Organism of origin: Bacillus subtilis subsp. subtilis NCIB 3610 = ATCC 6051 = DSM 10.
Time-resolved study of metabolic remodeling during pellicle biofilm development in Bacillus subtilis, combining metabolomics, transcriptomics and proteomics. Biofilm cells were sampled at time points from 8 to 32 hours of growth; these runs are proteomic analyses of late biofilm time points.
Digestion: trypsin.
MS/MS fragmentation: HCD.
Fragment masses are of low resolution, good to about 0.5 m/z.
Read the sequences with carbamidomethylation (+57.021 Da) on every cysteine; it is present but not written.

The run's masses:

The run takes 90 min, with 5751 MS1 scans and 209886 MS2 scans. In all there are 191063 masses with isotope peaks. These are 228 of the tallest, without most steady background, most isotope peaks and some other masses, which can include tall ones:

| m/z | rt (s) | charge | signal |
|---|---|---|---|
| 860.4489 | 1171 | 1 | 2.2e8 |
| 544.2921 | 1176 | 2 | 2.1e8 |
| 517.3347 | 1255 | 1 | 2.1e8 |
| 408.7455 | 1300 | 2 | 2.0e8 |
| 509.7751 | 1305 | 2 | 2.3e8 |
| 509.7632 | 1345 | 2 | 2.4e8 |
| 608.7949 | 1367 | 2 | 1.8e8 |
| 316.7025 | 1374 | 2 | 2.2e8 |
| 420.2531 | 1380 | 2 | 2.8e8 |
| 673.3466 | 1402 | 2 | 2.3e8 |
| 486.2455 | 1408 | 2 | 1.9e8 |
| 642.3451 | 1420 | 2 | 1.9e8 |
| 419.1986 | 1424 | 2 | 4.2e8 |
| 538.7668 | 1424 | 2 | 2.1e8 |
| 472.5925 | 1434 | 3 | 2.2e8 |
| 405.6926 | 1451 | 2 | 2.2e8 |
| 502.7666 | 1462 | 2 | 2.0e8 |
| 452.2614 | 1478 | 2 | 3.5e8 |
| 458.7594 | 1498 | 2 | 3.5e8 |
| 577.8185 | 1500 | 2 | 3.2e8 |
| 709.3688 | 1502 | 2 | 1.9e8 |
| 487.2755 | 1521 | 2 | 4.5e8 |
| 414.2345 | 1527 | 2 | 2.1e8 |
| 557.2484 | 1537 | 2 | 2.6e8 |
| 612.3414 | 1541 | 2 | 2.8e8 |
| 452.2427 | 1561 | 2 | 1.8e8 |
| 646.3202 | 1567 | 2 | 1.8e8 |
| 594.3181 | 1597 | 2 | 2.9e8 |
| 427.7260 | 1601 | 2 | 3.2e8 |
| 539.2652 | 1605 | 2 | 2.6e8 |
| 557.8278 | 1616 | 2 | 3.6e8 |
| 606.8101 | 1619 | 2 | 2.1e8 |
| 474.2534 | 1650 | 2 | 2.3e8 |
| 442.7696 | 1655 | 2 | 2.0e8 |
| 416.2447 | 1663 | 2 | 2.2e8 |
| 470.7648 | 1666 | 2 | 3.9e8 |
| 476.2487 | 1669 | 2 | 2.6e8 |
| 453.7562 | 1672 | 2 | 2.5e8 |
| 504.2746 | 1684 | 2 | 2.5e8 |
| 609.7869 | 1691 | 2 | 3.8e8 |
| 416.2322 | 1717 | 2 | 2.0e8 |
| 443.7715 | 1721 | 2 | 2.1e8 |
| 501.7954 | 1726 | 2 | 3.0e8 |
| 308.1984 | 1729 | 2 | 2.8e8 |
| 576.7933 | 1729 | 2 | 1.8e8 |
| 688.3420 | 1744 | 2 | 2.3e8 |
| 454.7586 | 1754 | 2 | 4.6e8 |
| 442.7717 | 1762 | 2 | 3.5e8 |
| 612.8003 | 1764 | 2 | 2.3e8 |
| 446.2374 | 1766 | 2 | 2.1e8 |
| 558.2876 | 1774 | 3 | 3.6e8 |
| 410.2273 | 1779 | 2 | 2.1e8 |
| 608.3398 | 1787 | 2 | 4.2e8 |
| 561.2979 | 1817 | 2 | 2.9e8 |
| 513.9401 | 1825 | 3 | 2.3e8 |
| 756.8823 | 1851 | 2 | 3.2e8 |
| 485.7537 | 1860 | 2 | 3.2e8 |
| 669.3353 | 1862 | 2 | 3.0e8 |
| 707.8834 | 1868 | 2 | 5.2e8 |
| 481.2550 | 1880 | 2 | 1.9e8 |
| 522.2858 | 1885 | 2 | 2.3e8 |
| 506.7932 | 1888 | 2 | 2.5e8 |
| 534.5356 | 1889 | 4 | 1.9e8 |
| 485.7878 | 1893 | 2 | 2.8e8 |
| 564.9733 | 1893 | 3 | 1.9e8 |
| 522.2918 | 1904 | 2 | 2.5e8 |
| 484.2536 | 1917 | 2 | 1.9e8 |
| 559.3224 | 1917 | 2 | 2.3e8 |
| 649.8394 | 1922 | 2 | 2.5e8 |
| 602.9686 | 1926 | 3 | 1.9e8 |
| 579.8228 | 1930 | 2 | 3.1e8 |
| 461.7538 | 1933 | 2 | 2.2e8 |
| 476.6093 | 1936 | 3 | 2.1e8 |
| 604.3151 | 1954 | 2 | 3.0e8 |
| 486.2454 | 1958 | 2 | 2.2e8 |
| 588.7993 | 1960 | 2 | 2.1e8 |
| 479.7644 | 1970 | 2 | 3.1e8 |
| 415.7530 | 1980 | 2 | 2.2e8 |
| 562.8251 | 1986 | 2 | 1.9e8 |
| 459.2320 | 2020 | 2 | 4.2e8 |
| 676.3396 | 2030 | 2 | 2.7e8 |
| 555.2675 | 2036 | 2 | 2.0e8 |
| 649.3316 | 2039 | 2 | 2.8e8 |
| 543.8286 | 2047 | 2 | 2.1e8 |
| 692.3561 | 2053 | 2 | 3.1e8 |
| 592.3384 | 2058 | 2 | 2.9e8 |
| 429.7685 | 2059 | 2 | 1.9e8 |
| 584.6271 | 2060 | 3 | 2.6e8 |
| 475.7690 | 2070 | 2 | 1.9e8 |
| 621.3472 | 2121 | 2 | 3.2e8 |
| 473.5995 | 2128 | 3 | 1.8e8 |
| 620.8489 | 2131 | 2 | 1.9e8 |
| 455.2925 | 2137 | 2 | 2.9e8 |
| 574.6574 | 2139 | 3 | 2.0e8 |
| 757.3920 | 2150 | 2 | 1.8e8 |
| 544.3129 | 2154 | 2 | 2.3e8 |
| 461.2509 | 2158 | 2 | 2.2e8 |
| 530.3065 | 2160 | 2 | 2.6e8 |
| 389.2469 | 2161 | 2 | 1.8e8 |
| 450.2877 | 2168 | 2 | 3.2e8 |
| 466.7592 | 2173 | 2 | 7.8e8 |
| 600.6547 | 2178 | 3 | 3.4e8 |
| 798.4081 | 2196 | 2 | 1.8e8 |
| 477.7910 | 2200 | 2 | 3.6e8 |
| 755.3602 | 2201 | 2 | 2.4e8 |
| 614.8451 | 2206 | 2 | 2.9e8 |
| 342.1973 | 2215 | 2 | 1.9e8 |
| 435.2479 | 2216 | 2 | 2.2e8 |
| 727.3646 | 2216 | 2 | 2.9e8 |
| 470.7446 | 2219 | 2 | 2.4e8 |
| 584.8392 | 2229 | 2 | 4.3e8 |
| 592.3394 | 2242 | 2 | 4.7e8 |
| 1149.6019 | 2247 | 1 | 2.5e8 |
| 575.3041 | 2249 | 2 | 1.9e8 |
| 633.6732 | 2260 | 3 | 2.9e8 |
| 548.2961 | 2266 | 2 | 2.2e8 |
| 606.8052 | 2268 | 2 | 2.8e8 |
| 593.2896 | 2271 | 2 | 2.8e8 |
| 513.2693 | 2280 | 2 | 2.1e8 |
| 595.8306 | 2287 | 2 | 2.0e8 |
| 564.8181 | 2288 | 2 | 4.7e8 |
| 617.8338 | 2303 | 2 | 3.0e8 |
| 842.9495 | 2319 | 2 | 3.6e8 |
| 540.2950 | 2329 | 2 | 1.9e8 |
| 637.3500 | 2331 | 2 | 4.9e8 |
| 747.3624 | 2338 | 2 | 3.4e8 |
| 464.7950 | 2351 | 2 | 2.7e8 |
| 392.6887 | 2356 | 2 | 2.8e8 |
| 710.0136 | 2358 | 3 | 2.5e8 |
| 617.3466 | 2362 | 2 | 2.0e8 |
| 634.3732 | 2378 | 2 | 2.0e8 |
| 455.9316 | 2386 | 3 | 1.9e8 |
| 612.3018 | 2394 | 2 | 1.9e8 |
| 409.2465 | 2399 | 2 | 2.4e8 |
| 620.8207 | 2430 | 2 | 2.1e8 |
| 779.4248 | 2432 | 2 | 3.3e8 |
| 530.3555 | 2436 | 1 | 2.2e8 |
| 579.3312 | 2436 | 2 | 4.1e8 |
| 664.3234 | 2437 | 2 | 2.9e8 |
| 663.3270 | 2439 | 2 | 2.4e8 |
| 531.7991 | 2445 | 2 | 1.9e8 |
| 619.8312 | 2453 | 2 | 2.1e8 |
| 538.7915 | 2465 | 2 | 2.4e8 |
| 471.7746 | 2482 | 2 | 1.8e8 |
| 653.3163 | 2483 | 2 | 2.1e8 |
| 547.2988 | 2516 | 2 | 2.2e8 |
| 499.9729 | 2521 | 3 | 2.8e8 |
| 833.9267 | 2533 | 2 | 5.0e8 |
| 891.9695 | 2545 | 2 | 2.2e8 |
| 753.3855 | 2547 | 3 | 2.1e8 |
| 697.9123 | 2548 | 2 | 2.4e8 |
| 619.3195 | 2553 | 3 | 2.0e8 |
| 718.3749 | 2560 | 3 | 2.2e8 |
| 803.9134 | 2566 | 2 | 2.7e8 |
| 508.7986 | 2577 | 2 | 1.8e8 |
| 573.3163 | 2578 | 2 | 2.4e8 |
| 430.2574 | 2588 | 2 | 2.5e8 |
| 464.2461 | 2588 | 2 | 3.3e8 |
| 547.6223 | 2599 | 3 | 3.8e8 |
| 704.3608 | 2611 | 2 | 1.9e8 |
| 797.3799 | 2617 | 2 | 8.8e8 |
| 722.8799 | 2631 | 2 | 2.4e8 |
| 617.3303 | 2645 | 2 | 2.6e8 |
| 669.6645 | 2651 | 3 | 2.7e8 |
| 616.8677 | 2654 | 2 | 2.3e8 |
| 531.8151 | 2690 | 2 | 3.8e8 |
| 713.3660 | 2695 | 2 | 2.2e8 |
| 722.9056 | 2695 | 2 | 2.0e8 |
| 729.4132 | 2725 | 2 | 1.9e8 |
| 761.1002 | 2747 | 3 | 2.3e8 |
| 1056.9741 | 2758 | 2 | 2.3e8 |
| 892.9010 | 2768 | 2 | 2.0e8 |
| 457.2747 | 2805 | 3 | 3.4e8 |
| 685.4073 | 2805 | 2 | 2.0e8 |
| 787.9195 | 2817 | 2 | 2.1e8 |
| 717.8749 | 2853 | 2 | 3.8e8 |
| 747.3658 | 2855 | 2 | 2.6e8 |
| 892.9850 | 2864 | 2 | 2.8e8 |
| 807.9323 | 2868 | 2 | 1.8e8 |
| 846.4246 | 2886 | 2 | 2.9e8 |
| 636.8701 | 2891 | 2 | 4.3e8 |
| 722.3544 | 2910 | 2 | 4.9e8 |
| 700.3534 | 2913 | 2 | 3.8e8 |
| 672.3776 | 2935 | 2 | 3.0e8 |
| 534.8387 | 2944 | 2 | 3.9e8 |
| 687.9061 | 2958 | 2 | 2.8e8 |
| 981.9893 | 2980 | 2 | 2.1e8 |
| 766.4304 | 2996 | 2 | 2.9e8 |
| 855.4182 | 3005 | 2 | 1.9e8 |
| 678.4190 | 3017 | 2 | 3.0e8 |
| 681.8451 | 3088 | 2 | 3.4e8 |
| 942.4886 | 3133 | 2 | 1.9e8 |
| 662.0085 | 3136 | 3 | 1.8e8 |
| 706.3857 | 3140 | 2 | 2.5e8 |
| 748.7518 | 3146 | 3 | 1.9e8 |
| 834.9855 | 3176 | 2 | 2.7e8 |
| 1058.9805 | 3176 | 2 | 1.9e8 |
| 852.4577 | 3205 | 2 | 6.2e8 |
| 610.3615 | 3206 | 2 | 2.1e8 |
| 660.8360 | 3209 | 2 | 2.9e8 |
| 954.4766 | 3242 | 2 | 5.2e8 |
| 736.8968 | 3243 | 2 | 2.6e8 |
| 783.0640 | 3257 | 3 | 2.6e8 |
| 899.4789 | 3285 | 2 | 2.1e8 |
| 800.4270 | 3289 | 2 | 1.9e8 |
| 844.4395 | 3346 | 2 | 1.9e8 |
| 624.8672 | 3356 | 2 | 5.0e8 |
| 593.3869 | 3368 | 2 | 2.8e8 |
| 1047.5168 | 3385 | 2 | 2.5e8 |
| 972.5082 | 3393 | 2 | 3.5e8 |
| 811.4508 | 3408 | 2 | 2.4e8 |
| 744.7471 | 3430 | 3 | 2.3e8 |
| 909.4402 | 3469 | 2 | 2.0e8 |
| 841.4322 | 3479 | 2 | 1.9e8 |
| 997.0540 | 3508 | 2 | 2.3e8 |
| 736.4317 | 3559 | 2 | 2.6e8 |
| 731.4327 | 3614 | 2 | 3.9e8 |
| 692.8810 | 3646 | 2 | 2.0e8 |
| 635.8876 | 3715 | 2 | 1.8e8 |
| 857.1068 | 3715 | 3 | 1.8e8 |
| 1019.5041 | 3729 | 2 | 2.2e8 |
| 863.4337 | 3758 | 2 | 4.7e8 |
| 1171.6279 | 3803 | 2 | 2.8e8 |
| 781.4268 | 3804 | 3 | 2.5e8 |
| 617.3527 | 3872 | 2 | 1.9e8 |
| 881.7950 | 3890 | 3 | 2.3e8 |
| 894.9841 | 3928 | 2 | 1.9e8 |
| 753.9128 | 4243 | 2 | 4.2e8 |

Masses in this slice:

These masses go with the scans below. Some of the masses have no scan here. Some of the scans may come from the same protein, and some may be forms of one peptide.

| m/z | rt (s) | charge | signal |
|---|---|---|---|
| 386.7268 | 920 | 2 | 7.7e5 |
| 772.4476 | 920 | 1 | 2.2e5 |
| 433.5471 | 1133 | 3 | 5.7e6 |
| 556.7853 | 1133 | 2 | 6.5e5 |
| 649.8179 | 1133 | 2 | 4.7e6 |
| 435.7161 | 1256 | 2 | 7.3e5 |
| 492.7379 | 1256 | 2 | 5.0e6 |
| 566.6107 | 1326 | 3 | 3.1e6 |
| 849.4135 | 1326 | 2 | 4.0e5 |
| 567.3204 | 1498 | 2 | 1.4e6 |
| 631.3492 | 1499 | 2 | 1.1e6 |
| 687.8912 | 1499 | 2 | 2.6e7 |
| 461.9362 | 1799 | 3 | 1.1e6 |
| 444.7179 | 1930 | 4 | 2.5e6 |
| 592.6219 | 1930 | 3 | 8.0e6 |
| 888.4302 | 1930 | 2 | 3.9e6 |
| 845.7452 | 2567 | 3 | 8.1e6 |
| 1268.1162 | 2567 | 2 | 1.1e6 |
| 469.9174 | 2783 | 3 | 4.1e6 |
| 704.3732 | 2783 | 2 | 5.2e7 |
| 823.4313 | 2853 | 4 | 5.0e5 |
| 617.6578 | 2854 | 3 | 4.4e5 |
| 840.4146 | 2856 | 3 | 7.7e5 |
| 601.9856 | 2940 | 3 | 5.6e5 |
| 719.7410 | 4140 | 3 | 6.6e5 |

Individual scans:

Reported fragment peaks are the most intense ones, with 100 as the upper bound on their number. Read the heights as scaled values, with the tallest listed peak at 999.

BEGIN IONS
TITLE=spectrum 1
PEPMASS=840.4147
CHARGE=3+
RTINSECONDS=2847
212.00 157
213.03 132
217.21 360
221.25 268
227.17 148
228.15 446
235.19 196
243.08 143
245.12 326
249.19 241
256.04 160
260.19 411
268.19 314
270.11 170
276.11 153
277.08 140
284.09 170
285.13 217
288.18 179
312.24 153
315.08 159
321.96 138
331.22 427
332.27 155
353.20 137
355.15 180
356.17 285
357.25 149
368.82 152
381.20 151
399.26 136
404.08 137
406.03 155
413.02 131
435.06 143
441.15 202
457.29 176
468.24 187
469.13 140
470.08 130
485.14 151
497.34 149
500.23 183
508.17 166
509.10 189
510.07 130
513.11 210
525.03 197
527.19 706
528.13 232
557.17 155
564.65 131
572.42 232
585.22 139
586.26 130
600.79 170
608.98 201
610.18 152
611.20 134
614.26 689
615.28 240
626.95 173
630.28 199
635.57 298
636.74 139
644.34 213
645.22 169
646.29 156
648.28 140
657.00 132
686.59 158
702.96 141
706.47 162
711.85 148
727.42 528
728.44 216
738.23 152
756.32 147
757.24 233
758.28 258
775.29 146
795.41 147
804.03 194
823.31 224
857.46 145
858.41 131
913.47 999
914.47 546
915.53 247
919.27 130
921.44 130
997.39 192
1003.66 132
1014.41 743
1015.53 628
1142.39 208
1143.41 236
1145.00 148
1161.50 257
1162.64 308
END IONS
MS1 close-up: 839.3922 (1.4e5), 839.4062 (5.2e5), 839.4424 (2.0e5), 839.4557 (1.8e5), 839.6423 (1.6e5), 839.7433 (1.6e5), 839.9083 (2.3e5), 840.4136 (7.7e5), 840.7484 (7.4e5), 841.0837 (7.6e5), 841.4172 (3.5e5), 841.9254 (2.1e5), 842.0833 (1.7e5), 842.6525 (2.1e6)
What it could be:
  VGAQNMHFEESGAFTGEISPVALK | 0.99
Fragment assignments:
ion	m/z
b3	228.15
y2-NH3	243.08
y2	260.19
y3	331.22
b4	356.17
y5	527.19
y5 iso1	528.13
y6	614.26
y6 iso1	615.28
b12++	644.34
y7	727.42
y7 iso1	728.44
b7	738.23
b15++	804.03
y9	913.47
y9 iso1	914.47
b9-NH3 or b19++	997.39
b9	1014.41
b10	1143.41
y11	1161.50

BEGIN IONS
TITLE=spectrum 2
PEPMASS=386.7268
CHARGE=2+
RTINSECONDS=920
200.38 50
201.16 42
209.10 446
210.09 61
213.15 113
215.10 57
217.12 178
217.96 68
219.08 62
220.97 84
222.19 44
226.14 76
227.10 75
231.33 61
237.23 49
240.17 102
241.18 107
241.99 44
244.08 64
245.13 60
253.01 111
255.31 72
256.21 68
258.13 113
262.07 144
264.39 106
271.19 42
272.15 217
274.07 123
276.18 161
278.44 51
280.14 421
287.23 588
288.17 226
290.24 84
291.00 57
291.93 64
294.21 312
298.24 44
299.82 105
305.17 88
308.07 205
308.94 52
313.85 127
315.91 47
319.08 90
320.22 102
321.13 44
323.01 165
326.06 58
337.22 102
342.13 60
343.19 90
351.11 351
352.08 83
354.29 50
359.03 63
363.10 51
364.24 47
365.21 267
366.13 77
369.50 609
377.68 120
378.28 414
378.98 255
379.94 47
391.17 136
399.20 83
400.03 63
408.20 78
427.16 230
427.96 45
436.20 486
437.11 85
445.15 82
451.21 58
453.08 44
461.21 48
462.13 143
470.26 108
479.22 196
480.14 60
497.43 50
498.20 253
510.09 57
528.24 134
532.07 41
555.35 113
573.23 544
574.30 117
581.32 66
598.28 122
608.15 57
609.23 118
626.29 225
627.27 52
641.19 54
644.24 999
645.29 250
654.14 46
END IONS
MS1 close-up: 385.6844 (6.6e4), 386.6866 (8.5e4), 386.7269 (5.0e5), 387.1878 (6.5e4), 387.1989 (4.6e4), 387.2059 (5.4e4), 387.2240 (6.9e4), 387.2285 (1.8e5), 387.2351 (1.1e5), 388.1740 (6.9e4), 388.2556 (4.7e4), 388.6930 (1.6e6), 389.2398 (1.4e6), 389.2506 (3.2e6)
What it could be:
  KAHAAFK | 0.99
Fragment assignments:
ion	m/z
y5++	287.23
y2	294.21
b3-H2O	319.08
b3-NH3	320.22
b3	337.22
y3	365.21
y3 iso1	366.13
prec-H2O++	377.68
b4-NH3	391.17
b4	408.20
y4	436.20
y4 iso1	437.11
b5-H2O	461.21
b5	479.22
b5 iso1	480.14
y5	573.23
y5 iso1	574.30
b6-NH3	609.23
b6	626.29
y6	644.24
y6 iso1	645.29

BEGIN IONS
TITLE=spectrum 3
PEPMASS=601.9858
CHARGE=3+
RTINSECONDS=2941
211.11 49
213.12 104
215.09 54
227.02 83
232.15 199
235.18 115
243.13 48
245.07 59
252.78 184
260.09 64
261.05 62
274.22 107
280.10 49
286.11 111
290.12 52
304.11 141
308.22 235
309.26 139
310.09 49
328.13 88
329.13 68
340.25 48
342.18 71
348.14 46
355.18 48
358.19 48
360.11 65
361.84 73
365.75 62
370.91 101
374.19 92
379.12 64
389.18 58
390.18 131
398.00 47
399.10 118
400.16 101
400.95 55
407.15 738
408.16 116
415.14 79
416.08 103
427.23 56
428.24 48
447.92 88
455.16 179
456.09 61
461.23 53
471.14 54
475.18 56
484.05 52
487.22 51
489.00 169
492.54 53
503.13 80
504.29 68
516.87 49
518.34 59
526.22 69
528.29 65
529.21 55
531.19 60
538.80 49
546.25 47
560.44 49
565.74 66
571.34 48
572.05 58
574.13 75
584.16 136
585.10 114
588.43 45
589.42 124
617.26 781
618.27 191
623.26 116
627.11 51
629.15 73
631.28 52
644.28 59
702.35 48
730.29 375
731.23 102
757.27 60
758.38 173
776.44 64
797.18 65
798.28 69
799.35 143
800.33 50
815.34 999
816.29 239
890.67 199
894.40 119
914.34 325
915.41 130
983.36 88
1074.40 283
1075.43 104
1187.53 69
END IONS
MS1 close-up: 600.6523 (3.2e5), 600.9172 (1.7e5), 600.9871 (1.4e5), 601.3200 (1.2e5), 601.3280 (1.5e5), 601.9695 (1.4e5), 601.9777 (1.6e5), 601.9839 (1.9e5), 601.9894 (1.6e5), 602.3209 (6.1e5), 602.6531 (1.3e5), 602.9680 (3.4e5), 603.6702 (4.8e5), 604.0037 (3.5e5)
What it could be:
  HGIVPIICVGET(-18.01)LEER | 0.70
  HGIVPIICVGETLE(-18.01)ER | 0.10
The site of the modification is ambiguous.
Fragment assignments (first sequence):
ion	m/z
b5++	252.78
a3	280.10
y2-H2O	286.11
b3-H2O	290.12
y2	304.11
b3	308.22
b4-H2O	389.18
b4	407.15
b4 iso1	408.16
y3-H2O	415.14
y3-NH3	416.08
y4	546.25
b11++	588.43
b6	617.26
b6 iso1	618.27
y5	629.15
b7	730.29
b7 iso1	731.23
y6	758.38
y7	815.34
y7 iso1	816.29
y8	914.34
y8 iso1	915.41
y9	1074.40
y9 iso1	1075.43
y10	1187.53

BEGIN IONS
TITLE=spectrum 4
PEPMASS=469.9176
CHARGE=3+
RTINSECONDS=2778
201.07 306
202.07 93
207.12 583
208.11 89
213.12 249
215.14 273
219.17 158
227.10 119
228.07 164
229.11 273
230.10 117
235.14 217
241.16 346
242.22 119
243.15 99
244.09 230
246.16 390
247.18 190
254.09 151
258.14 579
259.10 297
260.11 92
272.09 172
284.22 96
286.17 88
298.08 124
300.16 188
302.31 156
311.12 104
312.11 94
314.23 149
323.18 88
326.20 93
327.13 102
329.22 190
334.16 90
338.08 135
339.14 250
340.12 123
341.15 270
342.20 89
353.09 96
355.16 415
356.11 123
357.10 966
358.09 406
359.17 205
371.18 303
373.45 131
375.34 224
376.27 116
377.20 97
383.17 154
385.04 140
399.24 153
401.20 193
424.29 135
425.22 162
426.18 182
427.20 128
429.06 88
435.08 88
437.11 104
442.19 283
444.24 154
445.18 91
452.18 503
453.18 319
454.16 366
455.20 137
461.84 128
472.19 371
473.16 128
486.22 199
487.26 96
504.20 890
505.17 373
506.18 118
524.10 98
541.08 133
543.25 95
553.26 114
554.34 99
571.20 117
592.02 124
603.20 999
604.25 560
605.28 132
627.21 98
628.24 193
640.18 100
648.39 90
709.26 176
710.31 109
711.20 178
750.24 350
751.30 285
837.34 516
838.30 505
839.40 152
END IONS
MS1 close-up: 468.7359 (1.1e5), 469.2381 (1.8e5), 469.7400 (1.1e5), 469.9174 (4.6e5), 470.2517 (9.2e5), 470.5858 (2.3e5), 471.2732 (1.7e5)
What it could be:
  TLGEAVSFVEEVK | 0.99
Fragment assignments:
ion	m/z
b2	215.14
y2-H2O	228.07
y2-NH3	229.11
a3	244.09
y2	246.16
b3-H2O	254.09
b3	272.09
b6++	286.17
b4-H2O	383.17
b4	401.20
b5-H2O	454.16
b5-H2O iso1	455.20
b5	472.19
b5 iso1	473.16
y4-H2O	486.22
y4	504.20
y4 iso1	505.17
b6	571.20
y5	603.20
y6	750.24
y7	837.34

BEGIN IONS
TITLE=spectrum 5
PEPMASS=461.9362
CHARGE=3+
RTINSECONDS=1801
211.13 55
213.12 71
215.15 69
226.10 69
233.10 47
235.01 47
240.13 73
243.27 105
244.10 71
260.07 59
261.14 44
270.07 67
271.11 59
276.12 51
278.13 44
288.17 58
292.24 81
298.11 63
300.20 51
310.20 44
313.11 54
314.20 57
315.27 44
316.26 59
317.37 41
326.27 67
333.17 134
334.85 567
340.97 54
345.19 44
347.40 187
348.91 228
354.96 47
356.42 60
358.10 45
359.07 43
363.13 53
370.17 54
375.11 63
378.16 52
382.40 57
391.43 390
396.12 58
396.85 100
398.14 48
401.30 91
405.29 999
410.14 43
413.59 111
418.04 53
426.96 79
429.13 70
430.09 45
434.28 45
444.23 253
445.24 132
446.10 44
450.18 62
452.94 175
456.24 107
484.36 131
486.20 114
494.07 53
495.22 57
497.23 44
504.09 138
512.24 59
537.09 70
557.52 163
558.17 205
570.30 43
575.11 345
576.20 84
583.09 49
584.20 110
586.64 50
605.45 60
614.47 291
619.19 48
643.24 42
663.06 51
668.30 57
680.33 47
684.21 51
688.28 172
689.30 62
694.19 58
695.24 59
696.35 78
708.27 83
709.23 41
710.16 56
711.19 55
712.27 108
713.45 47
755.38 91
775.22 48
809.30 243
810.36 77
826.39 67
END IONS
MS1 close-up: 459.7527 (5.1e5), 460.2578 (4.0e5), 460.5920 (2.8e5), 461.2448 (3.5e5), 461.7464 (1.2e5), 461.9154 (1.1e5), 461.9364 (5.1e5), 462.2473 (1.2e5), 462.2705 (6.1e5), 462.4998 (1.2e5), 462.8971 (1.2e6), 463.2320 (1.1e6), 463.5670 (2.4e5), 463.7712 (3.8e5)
What it could be:
  MRK(+70.04)PIIAGNWK | 0.80
Fragment assignments:
ion	m/z
b4++	292.24
y2	333.17
b5++	348.91
y7++	401.30
b6++	405.29
b3	486.20
y4	504.09
y5-NH3	558.17
y5	575.11
y5 iso1	576.20
y6	688.28
y6 iso1	689.30
b5	696.35
b6	809.30
b6 iso1	810.36

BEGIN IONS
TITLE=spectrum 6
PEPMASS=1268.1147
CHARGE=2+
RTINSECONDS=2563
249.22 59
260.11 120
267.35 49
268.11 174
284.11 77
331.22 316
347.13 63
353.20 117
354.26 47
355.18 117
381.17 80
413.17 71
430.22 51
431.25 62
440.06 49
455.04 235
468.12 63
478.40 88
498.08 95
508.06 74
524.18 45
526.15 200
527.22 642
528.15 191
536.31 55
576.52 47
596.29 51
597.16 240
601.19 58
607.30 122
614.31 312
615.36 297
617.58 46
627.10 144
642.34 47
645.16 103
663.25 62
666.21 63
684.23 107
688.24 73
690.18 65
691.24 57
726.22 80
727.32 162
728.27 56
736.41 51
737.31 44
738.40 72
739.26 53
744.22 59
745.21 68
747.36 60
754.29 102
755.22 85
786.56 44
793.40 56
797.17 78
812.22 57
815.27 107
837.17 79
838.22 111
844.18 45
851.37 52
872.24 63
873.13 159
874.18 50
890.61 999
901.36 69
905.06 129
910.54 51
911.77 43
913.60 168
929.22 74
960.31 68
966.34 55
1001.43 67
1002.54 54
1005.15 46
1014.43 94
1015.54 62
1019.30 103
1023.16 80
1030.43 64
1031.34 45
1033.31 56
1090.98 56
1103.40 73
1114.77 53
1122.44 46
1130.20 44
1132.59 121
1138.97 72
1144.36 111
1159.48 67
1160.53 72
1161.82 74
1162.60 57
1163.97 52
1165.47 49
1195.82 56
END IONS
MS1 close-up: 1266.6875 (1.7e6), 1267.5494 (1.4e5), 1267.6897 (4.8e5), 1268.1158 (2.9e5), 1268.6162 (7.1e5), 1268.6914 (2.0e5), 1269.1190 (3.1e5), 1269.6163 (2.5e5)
Compared with scan 1, the neutral mass is about 15.99 Da heavier. Shared peaks include that scan's y2, y3, y5, y6, y7 and y9. Shifted by that mass: that scan's b7 to 754.29, b9 to 1030.43, b10 to 1159.48.
What it could be:
  VGAQNM(+15.99)HFEESGAFTGEISPVALK | 0.99
Fragment assignments:
ion	m/z
y2	260.11
y3	331.22
y4-NH3	413.17
y4	430.22
y5	527.22
y5 iso1	528.15
y6-H2O	596.29
y6	614.31
a7	726.22
y7	727.32
y7 iso1	728.27
b7	754.29
b8	901.36
b17++	905.06
y9	913.60
y10	1014.43
y10 iso1	1015.54
b9	1030.43
b9 iso1	1031.34
b10	1159.48

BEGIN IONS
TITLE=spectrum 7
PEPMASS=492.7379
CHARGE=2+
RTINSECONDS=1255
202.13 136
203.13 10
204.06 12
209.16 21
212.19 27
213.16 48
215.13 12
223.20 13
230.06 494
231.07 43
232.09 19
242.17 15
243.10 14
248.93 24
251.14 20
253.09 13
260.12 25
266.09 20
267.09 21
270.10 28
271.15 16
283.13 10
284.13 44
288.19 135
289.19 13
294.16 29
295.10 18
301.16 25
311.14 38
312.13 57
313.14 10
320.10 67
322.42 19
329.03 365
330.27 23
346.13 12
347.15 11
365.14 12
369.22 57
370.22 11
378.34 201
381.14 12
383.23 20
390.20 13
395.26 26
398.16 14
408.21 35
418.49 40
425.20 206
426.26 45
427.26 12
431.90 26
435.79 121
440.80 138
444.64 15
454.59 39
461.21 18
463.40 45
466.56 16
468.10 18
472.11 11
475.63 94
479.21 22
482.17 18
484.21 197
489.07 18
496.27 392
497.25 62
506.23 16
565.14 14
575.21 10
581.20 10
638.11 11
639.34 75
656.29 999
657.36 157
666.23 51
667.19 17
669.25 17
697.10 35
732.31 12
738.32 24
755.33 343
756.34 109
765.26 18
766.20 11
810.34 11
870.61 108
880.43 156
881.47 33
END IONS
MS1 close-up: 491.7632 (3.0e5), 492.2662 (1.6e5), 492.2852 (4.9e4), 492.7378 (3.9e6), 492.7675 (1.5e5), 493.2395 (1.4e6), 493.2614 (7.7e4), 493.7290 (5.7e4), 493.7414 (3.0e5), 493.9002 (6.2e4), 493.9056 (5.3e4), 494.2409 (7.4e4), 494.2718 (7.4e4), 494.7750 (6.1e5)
What it could be:
  NDVCAHIR | 0.99
Fragment assignments:
ion	m/z
a2	202.13
b2-NH3	213.16
b2	230.06
y2-H2O	270.10
y2	288.19
a3	301.16
b3-H2O	311.14
b3-NH3	312.13
b3	329.03
y6++	378.34
y3-NH3	408.21
y3	425.20
y3 iso1	426.26
y7++	435.79
y4-NH3	479.21
y4	496.27
y4 iso1	497.25
y5-NH3	639.34
y5	656.29
y5 iso1	657.36
b6	697.10
y6-NH3	738.32
y6	755.33
y6 iso1	756.34

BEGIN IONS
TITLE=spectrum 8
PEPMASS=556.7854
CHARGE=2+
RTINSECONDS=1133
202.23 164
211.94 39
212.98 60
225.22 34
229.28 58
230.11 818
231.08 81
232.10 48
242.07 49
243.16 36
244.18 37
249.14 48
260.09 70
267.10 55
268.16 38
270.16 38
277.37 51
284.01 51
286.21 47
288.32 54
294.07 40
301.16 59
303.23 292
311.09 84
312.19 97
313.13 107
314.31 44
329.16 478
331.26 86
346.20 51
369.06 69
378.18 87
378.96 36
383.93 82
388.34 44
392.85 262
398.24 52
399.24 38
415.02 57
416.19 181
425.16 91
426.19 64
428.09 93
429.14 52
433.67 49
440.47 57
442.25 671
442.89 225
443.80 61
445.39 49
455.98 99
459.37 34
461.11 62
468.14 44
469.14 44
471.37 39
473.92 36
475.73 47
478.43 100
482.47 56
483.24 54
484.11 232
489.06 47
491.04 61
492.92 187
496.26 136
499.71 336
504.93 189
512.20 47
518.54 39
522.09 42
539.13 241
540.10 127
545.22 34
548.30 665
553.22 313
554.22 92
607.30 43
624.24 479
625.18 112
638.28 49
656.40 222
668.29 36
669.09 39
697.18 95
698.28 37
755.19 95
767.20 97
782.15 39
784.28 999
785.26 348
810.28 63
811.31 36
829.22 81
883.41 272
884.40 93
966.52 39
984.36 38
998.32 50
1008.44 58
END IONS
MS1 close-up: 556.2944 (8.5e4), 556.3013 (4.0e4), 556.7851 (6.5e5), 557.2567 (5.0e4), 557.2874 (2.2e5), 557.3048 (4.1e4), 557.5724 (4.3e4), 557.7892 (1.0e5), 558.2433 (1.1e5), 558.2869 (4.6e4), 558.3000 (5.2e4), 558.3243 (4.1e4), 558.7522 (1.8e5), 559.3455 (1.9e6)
Against scan 7, this peptide measures about 128.09 Da heavier. Shared peaks include scan 7's b2, b3 and b6. Moved by the same mass: scan 7's y2 to 416.19 (y3 here), y3 to 553.22 (y4 here), y4 to 624.24 (y5 here), y5 to 784.28 (y6 here), y6 to 883.41 (y7 here).
What it could be:
  NDVCAHIRK | 0.99
Fragment assignments:
ion	m/z
b2-H2O	211.94
b2-NH3	212.98
b2	230.11
a3	301.16
y2	303.23
b3-H2O	311.09
b3	329.16
y6++	392.85
y3-H2O	398.24
y3	416.19
y7++	442.25
b4	489.06
y8++	499.71
y4	553.22
y4 iso1	554.22
y5-NH3	607.30
y5	624.24
y5 iso1	625.18
b6	697.18
b6 iso1	698.28
y6	784.28
y6 iso1	785.26
b7	810.28
b7 iso1	811.31
y7	883.41
y7 iso1	884.40
b8	966.52

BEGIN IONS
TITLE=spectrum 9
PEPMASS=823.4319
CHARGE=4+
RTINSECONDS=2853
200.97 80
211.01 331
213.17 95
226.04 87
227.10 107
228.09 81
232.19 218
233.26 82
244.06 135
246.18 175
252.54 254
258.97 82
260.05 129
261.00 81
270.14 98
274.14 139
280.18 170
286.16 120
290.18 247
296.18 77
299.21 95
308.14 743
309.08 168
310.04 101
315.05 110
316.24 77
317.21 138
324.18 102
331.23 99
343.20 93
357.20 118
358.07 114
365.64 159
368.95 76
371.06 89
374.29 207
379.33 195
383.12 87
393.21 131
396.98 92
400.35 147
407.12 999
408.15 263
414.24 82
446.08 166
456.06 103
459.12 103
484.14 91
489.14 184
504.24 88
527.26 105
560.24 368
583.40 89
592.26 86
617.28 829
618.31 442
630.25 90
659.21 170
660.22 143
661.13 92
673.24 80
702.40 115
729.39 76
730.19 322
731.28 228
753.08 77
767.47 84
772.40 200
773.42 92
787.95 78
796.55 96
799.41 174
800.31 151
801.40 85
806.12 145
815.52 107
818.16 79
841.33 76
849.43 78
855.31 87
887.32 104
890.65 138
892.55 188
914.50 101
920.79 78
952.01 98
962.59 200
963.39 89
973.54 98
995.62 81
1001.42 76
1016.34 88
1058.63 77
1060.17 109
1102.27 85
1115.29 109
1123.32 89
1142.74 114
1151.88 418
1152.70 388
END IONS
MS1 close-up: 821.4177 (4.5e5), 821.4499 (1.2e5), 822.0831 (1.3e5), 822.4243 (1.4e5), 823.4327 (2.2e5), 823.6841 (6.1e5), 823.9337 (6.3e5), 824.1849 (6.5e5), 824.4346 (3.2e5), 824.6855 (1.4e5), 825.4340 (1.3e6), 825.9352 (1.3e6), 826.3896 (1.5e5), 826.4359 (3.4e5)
What it could be:
  HGIVPIICVGETLEEREAGKTNDLVADQVK | 0.99
Fragment assignments:
ion	m/z
y2	246.18
a3	280.18
b3	308.14
b7++	365.64
y3	374.29
b4	407.12
b4 iso1	408.15
y4	489.14
b5	504.24
y5	560.24
b6	617.28
b6 iso1	618.31
y6	659.21
b7 or b20+++	730.19
y7	772.40
y7 iso1	773.42
y8	887.32
y9	1001.42
y19++	1058.63
y20++	1123.32
y21++	1151.88

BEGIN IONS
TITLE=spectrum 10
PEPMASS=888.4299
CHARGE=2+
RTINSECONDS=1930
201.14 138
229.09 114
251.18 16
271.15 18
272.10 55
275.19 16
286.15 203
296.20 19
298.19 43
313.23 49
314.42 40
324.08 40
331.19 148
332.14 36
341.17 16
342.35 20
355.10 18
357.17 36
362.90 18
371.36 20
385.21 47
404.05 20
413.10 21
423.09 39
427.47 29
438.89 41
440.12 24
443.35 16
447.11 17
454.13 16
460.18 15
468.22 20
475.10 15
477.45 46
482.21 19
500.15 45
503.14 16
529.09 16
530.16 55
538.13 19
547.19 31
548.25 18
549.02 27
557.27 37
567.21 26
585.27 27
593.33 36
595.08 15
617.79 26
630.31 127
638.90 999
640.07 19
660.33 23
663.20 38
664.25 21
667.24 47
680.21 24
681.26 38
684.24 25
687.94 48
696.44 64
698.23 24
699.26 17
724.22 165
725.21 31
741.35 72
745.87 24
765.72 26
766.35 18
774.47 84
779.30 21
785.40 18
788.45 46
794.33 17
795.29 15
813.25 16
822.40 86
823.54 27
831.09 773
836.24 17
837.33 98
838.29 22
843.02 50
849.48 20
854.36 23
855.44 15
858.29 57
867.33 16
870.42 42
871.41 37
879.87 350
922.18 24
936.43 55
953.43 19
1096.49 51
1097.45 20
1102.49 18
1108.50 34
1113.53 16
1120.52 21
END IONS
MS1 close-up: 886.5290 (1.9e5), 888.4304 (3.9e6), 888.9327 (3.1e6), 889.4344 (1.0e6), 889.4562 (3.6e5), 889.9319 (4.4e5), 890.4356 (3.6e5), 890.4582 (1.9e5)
What it could be:
  DLGVDYCVIGHSERR | 0.99
Fragment assignments:
ion	m/z
a2	201.14
b2	229.09
b3	286.15
y2-H2O	313.23
y2	331.19
a4	357.17
b4	385.21
b5	500.15
y4	547.19
y9++	557.27
y10++	638.90
b6	663.20
b6 iso1	664.25
y5	684.24
y6-NH3	724.22
y6-NH3 iso1	725.21
y6	741.35
y12++	745.87
y13++	774.47
y14-H2O++ or y14-NH3++	822.40
y14++	831.09
y7-NH3	837.33
y7-NH3 iso1	838.29
y7	854.36
y7 iso1	855.44
prec-H2O++	879.87
y9-NH3	1096.49
y9-NH3 iso1	1097.45

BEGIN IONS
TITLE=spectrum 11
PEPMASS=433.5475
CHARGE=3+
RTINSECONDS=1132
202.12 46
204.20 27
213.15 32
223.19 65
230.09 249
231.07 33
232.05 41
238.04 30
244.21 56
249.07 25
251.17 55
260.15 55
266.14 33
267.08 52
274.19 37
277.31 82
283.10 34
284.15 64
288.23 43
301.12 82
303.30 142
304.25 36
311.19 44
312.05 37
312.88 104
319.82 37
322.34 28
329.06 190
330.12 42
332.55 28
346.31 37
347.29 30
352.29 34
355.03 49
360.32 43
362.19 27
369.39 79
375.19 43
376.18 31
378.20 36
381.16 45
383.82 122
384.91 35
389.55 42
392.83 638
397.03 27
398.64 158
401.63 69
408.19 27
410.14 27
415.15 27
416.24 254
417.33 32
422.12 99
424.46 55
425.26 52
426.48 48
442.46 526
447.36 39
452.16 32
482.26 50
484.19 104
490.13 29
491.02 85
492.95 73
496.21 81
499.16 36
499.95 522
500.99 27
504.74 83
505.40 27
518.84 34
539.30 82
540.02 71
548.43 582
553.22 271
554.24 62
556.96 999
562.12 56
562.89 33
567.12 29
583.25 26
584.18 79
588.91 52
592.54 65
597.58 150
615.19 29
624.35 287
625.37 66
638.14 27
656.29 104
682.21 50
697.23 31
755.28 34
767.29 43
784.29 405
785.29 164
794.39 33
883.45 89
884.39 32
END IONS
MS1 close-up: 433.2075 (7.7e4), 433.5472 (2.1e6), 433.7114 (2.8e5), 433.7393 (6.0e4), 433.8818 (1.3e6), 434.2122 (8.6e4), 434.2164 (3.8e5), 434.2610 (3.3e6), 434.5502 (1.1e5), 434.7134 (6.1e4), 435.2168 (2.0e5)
Against scan 8, this peptide measures about 186.06 Da heavier. The two peak together, so the shorter may have broken off the longer in the ion source. Shared peaks include scan 8's y2, y4, y5, y6, y6++, y7 and y8++.
What it could be:
  DANDVCAHIRK | 0.99
Fragment assignments:
ion	m/z
y4++	277.31
b3	301.12
y2	303.30
y5++	312.88
b6-H2O++	329.06
y6++	392.83
y3 or b4	416.24
y7++ or b8++	442.46
y8++	499.95
y4	553.22
y4 iso1	554.24
y9++	556.96
y5	624.35
y5 iso1	625.37
y6	784.29
y6 iso1	785.29
y7	883.45
y7 iso1	884.39

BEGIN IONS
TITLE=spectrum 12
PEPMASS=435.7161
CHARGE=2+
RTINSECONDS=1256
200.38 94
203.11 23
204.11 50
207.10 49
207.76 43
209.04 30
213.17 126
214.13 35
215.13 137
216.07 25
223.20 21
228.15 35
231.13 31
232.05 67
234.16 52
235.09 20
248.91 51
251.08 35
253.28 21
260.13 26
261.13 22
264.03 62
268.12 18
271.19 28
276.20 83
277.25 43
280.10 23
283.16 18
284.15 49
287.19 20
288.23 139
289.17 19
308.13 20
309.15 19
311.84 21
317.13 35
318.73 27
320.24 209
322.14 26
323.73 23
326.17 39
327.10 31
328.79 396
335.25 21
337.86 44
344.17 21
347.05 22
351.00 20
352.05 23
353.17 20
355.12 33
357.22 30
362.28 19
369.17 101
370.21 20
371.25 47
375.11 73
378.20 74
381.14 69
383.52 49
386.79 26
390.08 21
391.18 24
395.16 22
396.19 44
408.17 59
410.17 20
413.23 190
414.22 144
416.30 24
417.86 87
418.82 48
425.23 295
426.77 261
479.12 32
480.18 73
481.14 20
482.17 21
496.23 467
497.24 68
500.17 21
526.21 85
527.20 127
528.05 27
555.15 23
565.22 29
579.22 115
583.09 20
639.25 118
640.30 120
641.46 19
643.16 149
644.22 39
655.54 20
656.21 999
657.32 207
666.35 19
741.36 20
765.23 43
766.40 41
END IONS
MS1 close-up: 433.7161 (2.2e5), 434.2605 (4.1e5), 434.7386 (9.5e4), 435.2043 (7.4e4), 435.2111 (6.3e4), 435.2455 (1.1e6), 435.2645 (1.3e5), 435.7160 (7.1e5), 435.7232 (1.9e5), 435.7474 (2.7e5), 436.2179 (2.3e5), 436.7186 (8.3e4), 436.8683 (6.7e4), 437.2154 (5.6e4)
Compared with scan 7, the neutral mass is about 114.04 Da lighter. The two peak together, so the shorter may have broken off the longer in the ion source. Recurring here: scan 7's y2, y3, y4 and y5. Shifted by that mass: that scan's b3 to 215.13 (b2 here).
What it could be:
  DVCAHIR | 0.98
Fragment assignments:
ion	m/z
b2	215.13
y2	288.23
y5++	328.79
b3	375.11
y3	425.23
prec-H2O++	426.77
y4	496.23
y4 iso1	497.24
b5-H2O	565.22
y5-NH3	639.25
y5	656.21
y5 iso1	657.32

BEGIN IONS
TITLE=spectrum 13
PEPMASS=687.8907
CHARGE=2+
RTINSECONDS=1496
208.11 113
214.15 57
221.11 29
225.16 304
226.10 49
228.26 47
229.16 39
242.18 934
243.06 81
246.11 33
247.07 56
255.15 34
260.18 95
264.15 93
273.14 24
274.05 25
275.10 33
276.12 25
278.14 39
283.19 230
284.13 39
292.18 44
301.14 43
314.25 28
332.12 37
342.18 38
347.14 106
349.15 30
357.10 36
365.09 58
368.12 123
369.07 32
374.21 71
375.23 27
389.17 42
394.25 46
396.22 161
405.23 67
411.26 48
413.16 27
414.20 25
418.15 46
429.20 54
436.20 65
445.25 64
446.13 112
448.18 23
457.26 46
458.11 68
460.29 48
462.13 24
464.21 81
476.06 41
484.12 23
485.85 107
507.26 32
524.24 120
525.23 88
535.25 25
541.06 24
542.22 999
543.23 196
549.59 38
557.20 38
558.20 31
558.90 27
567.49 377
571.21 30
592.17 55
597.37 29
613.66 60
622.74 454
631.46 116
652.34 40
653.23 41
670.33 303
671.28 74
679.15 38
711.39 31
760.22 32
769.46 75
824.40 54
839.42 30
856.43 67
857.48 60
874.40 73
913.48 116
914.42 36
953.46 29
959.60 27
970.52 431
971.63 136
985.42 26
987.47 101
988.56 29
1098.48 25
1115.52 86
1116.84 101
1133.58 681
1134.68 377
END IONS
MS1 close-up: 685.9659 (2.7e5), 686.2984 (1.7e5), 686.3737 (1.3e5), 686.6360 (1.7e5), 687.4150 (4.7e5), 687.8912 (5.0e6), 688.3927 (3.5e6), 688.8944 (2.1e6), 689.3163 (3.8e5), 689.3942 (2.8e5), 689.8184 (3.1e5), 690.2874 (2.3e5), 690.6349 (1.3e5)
What it could be:
  IQYGGSVKPANIK | 0.99
Fragment assignments:
ion	m/z
a2	214.15
b2-NH3	225.16
b2 or y2-H2O	242.18
y2	260.18
y3	374.21
b3	405.23
b4	462.13
y10++	485.85
y5-H2O	524.24
y5	542.22
y5 iso1	543.23
y11++	567.49
y12++	631.46
y6	670.33
y6 iso1	671.28
y7	769.46
y8-NH3	839.42
y8	856.43
y9	913.48
y9 iso1	914.42
y10-NH3	953.46
y10	970.52
y10 iso1	971.63
b11-NH3	1098.48
b11	1115.52
y11	1133.58
y11 iso1	1134.68

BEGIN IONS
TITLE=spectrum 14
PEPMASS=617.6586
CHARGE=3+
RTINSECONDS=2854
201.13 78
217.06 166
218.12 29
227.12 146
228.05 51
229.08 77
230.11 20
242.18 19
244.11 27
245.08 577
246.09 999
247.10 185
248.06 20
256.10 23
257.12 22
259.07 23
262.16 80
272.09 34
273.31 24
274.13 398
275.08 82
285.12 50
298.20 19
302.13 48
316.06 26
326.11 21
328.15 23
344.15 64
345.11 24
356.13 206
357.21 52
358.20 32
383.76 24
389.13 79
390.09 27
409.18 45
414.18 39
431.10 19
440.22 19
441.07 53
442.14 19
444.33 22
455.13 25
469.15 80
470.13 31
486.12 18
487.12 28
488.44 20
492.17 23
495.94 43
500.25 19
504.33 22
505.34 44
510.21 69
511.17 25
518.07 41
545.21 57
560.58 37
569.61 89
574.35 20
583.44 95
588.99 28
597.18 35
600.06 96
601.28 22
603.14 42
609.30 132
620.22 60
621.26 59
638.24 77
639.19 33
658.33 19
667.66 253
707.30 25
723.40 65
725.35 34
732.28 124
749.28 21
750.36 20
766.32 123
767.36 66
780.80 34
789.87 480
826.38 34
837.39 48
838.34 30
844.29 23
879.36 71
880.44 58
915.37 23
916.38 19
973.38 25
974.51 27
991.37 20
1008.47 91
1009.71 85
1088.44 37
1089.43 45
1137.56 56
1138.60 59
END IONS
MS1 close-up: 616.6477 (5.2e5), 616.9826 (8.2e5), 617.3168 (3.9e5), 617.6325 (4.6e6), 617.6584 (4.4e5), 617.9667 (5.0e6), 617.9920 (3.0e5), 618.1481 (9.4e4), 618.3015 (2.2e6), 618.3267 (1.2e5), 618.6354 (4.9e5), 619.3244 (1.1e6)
What it could be:
  MNK(+70.04)TLGEAVSFVEEVK | 0.40
Fragment assignments:
ion	m/z
y2 or b2	246.09
b3	444.33
y8++	469.15
b4	545.21
b5	658.33
y6-H2O	732.28
y7	837.39
y7 iso1	838.34
b8	915.37

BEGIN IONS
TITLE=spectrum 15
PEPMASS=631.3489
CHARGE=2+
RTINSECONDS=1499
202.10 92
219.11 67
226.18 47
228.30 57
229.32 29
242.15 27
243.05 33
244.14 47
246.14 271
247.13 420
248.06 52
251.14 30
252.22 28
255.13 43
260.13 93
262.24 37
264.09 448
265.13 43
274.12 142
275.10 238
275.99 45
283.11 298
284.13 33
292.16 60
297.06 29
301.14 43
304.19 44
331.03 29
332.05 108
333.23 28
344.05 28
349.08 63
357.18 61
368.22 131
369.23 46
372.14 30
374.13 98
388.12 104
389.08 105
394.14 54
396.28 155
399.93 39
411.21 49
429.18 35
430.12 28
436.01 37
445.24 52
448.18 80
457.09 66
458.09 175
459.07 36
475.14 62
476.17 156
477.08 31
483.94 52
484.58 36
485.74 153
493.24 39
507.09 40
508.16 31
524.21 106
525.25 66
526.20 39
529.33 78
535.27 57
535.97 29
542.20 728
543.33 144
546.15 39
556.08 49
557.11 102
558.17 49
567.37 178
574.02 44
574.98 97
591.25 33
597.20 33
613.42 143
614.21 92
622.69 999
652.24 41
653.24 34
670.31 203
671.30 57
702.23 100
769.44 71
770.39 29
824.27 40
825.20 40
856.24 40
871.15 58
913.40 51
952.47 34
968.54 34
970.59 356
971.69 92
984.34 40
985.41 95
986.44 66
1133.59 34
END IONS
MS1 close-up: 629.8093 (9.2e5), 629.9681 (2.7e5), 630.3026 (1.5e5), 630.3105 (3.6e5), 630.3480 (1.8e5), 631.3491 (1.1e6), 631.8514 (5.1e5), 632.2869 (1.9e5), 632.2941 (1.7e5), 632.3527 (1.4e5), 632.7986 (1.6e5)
Relative to scan 13, the neutral mass is about 113.08 Da lighter. The two peak together, so the shorter may have broken off the longer in the ion source. Shared peaks include scan 13's y5, y6, y7, y9, y10, y10++, y11 and y11++. Shifted by that mass: scan 13's b3 to 292.16 (b2 here), b4 to 349.08 (b3 here).
What it could be:
  QYGGSVKPANIK | 0.99
Fragment assignments:
ion	m/z
y2-NH3	243.05
y2	260.13
a2	264.09
b2-H2O	274.12
b2-NH3	275.10
b2	292.16
b3-H2O	331.03
b3-NH3	332.05
b3	349.08
y3	374.13
b4-H2O	388.12
b4-NH3	389.08
y4	445.24
b5-H2O	475.14
b5-NH3	476.17
b5-NH3 iso1	477.08
y10++	485.74
b5	493.24
y5-H2O	524.21
y5	542.20
y5 iso1	543.33
y11++	567.37
prec-H2O++	622.69
y6	670.31
y6 iso1	671.30
b7-H2O	702.23
y7	769.44
y7 iso1	770.39
y9	913.40
y10-H2O	952.47
y10	970.59
y10 iso1	971.69
b10-H2O	984.34
b10-NH3	985.41
b10-NH3 iso1	986.44
y11	1133.59

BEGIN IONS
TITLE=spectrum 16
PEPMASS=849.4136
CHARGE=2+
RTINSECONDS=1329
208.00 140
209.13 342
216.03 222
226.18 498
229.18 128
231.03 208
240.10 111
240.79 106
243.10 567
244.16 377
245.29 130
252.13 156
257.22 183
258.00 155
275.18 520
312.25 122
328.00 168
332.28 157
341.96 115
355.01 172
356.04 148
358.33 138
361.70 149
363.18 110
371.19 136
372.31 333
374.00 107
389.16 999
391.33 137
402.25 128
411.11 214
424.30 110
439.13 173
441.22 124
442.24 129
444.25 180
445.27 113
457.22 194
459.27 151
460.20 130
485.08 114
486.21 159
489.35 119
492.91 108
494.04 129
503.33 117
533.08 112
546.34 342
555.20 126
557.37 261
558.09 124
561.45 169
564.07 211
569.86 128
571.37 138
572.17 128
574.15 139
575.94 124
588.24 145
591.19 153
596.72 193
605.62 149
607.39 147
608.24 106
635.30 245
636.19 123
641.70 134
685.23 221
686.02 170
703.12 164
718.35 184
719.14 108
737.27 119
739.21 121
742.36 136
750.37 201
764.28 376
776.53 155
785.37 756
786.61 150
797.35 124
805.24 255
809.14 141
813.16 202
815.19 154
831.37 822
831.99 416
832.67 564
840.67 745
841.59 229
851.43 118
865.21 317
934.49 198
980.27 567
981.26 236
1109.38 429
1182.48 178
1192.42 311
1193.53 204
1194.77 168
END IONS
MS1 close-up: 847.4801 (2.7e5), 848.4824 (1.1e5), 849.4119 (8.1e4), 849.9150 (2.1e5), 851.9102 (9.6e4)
What it could be:
  REMFAETDETVNKK | 0.99
Fragment assignments:
ion	m/z
y2	275.18
y3-H2O	371.19
y3 or a3	389.16
b4	564.07
b5	635.30
b5 iso1	636.19
y6	718.35
b6	764.28
prec-H2O++	840.67
b7	865.21
y8	934.49
b8	980.27
b8 iso1	981.26
b9	1109.38
b10-H2O	1192.42
b10-H2O iso1	1193.53

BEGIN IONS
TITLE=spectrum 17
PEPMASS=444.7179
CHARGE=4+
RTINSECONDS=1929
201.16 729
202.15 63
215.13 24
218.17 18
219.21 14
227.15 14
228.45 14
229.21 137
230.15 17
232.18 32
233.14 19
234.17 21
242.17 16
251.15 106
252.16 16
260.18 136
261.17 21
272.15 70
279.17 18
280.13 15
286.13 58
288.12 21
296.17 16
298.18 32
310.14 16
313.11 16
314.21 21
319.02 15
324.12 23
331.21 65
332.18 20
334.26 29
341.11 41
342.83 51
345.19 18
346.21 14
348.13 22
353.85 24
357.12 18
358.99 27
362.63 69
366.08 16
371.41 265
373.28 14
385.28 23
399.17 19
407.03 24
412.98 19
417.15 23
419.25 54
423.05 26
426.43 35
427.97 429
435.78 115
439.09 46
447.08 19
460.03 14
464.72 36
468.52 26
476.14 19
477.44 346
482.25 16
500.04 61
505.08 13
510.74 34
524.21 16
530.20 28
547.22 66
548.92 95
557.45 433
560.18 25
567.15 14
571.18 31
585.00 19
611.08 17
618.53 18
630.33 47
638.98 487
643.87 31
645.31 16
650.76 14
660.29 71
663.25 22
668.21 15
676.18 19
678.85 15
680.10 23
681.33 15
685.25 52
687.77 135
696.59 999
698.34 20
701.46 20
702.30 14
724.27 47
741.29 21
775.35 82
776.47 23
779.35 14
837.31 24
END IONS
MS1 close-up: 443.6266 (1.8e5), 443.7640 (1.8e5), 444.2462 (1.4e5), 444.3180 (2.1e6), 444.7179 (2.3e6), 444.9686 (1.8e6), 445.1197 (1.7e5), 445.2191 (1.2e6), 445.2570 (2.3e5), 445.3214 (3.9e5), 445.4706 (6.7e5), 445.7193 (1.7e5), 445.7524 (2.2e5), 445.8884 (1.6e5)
Same neutral mass as scan 10, in a different charge state and at about the same time. Recurring here: scan 10's b2, b3, b4, b6, y2, y6, y9++ and y10++.
What it could be:
  DLGVDYCVIGHSERR | 0.99
Fragment assignments:
ion	m/z
a2	201.16
b2	229.21
b3	286.13
y2	331.21
y6++	371.41
b4	385.28
y7++	427.97
y8++	477.44
y9++	557.45
y10++	638.98
b6	663.25
y11-NH3++ or y11-H2O++	687.77
y11++	696.59
y6	741.29

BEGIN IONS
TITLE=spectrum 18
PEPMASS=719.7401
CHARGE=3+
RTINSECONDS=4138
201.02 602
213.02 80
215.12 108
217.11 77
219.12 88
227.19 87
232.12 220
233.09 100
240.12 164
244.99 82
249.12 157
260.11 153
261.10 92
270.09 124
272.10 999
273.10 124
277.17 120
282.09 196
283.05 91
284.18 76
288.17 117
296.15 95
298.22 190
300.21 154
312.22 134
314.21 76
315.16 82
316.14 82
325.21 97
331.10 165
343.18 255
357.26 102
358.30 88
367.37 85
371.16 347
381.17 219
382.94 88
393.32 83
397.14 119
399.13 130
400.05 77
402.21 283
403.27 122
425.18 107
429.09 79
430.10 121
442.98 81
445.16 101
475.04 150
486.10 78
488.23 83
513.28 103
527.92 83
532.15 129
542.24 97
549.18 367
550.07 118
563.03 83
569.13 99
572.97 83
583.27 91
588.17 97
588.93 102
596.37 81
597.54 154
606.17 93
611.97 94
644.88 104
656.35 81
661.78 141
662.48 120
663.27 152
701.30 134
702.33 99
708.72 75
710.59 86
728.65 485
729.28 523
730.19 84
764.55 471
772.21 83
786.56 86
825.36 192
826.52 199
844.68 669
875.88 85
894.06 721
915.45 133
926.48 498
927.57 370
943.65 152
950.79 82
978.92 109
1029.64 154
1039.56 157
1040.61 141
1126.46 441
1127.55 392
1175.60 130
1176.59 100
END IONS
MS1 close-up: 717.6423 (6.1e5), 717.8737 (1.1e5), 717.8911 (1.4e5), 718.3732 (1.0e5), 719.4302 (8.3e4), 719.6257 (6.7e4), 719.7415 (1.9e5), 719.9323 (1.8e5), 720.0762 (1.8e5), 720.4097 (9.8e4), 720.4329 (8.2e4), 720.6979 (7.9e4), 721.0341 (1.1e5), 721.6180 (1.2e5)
What it could be: no confident match

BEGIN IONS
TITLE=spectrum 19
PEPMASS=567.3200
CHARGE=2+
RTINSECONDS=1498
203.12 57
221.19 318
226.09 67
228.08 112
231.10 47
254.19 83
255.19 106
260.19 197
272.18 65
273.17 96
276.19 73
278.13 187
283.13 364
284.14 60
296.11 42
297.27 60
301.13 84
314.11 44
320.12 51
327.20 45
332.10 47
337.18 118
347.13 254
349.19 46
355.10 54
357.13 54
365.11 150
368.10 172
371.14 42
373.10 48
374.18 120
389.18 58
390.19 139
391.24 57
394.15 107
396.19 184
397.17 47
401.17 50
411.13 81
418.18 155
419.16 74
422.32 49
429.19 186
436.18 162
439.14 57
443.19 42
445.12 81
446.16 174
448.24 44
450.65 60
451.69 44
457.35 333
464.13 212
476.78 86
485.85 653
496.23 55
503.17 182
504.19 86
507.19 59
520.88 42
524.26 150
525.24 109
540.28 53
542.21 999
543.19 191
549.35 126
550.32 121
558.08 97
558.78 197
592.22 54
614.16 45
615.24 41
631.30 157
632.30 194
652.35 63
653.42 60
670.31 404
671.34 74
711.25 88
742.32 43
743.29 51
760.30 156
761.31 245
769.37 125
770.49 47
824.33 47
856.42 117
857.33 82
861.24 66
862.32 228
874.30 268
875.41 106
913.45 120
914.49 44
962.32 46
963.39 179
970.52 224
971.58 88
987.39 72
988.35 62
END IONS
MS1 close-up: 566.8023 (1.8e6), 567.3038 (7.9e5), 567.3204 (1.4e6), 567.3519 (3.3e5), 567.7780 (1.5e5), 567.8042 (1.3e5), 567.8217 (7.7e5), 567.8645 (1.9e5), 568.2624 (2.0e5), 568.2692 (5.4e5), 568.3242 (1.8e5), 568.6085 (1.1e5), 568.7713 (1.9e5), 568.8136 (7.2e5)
Against scan 15, this peptide measures about 128.06 Da lighter. The two peak together, so the shorter may have broken off the longer in the ion source. Recurring here: that scan's y3, y4, y5, y6, y7, y9, y10 and y10++. Shifted by that mass: scan 15's b3 to 221.19 (b2 here), b5 to 365.11 (b4 here).
What it could be:
  YGGSVKPANIK | 0.99
Fragment assignments:
ion	m/z
b2-H2O	203.12
b2	221.19
y2	260.19
b3	278.13
a4	337.18
b4-H2O	347.13
y3-NH3	357.13
b4	365.11
y3	374.18
y4	445.12
b5-H2O	446.16
y9++	457.35
b5	464.13
y10++	485.85
y5	542.21
y5 iso1	543.19
b6	592.22
y6	670.31
b8-H2O	742.32
b8-NH3	743.29
b8	760.30
y7	769.37
y7 iso1	770.49
y8 or b9-H2O	856.42
b9	874.30
b9 iso1	875.41
y9	913.45
y9 iso1	914.49
y10	970.52
y10 iso1	971.58
b10	987.39

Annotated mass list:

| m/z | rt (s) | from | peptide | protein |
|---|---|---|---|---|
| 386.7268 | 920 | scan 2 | KAHAAFK | tpiA |
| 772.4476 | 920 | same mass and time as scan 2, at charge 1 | KAHAAFK | tpiA |
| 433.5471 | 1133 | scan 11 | DANDVCAHIRK | tpiA |
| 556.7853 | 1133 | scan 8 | NDVCAHIRK | tpiA |
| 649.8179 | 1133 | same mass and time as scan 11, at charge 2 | DANDVCAHIRK | tpiA |
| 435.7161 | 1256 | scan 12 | DVCAHIR | tpiA |
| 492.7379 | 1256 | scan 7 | NDVCAHIR | tpiA |
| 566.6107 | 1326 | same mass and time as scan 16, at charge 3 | REMFAETDETVNKK | tpiA |
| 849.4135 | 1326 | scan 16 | REMFAETDETVNKK | tpiA |
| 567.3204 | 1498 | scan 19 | YGGSVKPANIK | tpiA |
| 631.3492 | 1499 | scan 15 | QYGGSVKPANIK | tpiA |
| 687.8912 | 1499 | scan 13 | IQYGGSVKPANIK | tpiA |
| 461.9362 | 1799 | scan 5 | MRK(+70.04)PIIAGNWK (uncertain) | tpiA, if the peptide is right |
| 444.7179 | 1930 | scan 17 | DLGVDYCVIGHSERR | tpiA |
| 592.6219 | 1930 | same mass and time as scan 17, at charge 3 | DLGVDYCVIGHSERR | tpiA |
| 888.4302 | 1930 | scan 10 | DLGVDYCVIGHSERR | tpiA |
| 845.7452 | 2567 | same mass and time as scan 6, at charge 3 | VGAQNM(+15.99)HFEESGAFTGEISPVALK | tpiA |
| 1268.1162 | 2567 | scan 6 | VGAQNM(+15.99)HFEESGAFTGEISPVALK | tpiA |
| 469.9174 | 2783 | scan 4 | TLGEAVSFVEEVK | tpiA |
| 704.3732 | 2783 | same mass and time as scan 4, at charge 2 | TLGEAVSFVEEVK | tpiA |
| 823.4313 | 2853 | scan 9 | HGIVPIICVGETLEEREAGKTNDLVADQVK | tpiA |
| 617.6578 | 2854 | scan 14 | MNK(+70.04)TLGEAVSFVEEVK (only a guess) | tpiA, if the peptide is right |
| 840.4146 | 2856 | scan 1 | VGAQNMHFEESGAFTGEISPVALK | tpiA |
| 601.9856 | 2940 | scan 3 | HGIVPIICVGET(-18.01)LEER (site uncertain) | tpiA |
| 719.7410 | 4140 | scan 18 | unassigned | - |

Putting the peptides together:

- Scans 1, 2, 3, 4, 6, 7, 8, 9, 10, 11, 12, 13, 15, 16, 17 and 19: 14 peptides of Triosephosphate isomerase (tpiA, P27876). These scans cover residues 15-27, 61-148, 182-192 and 208-220 of its 253 residues. Scans 5 and 14 may belong here too.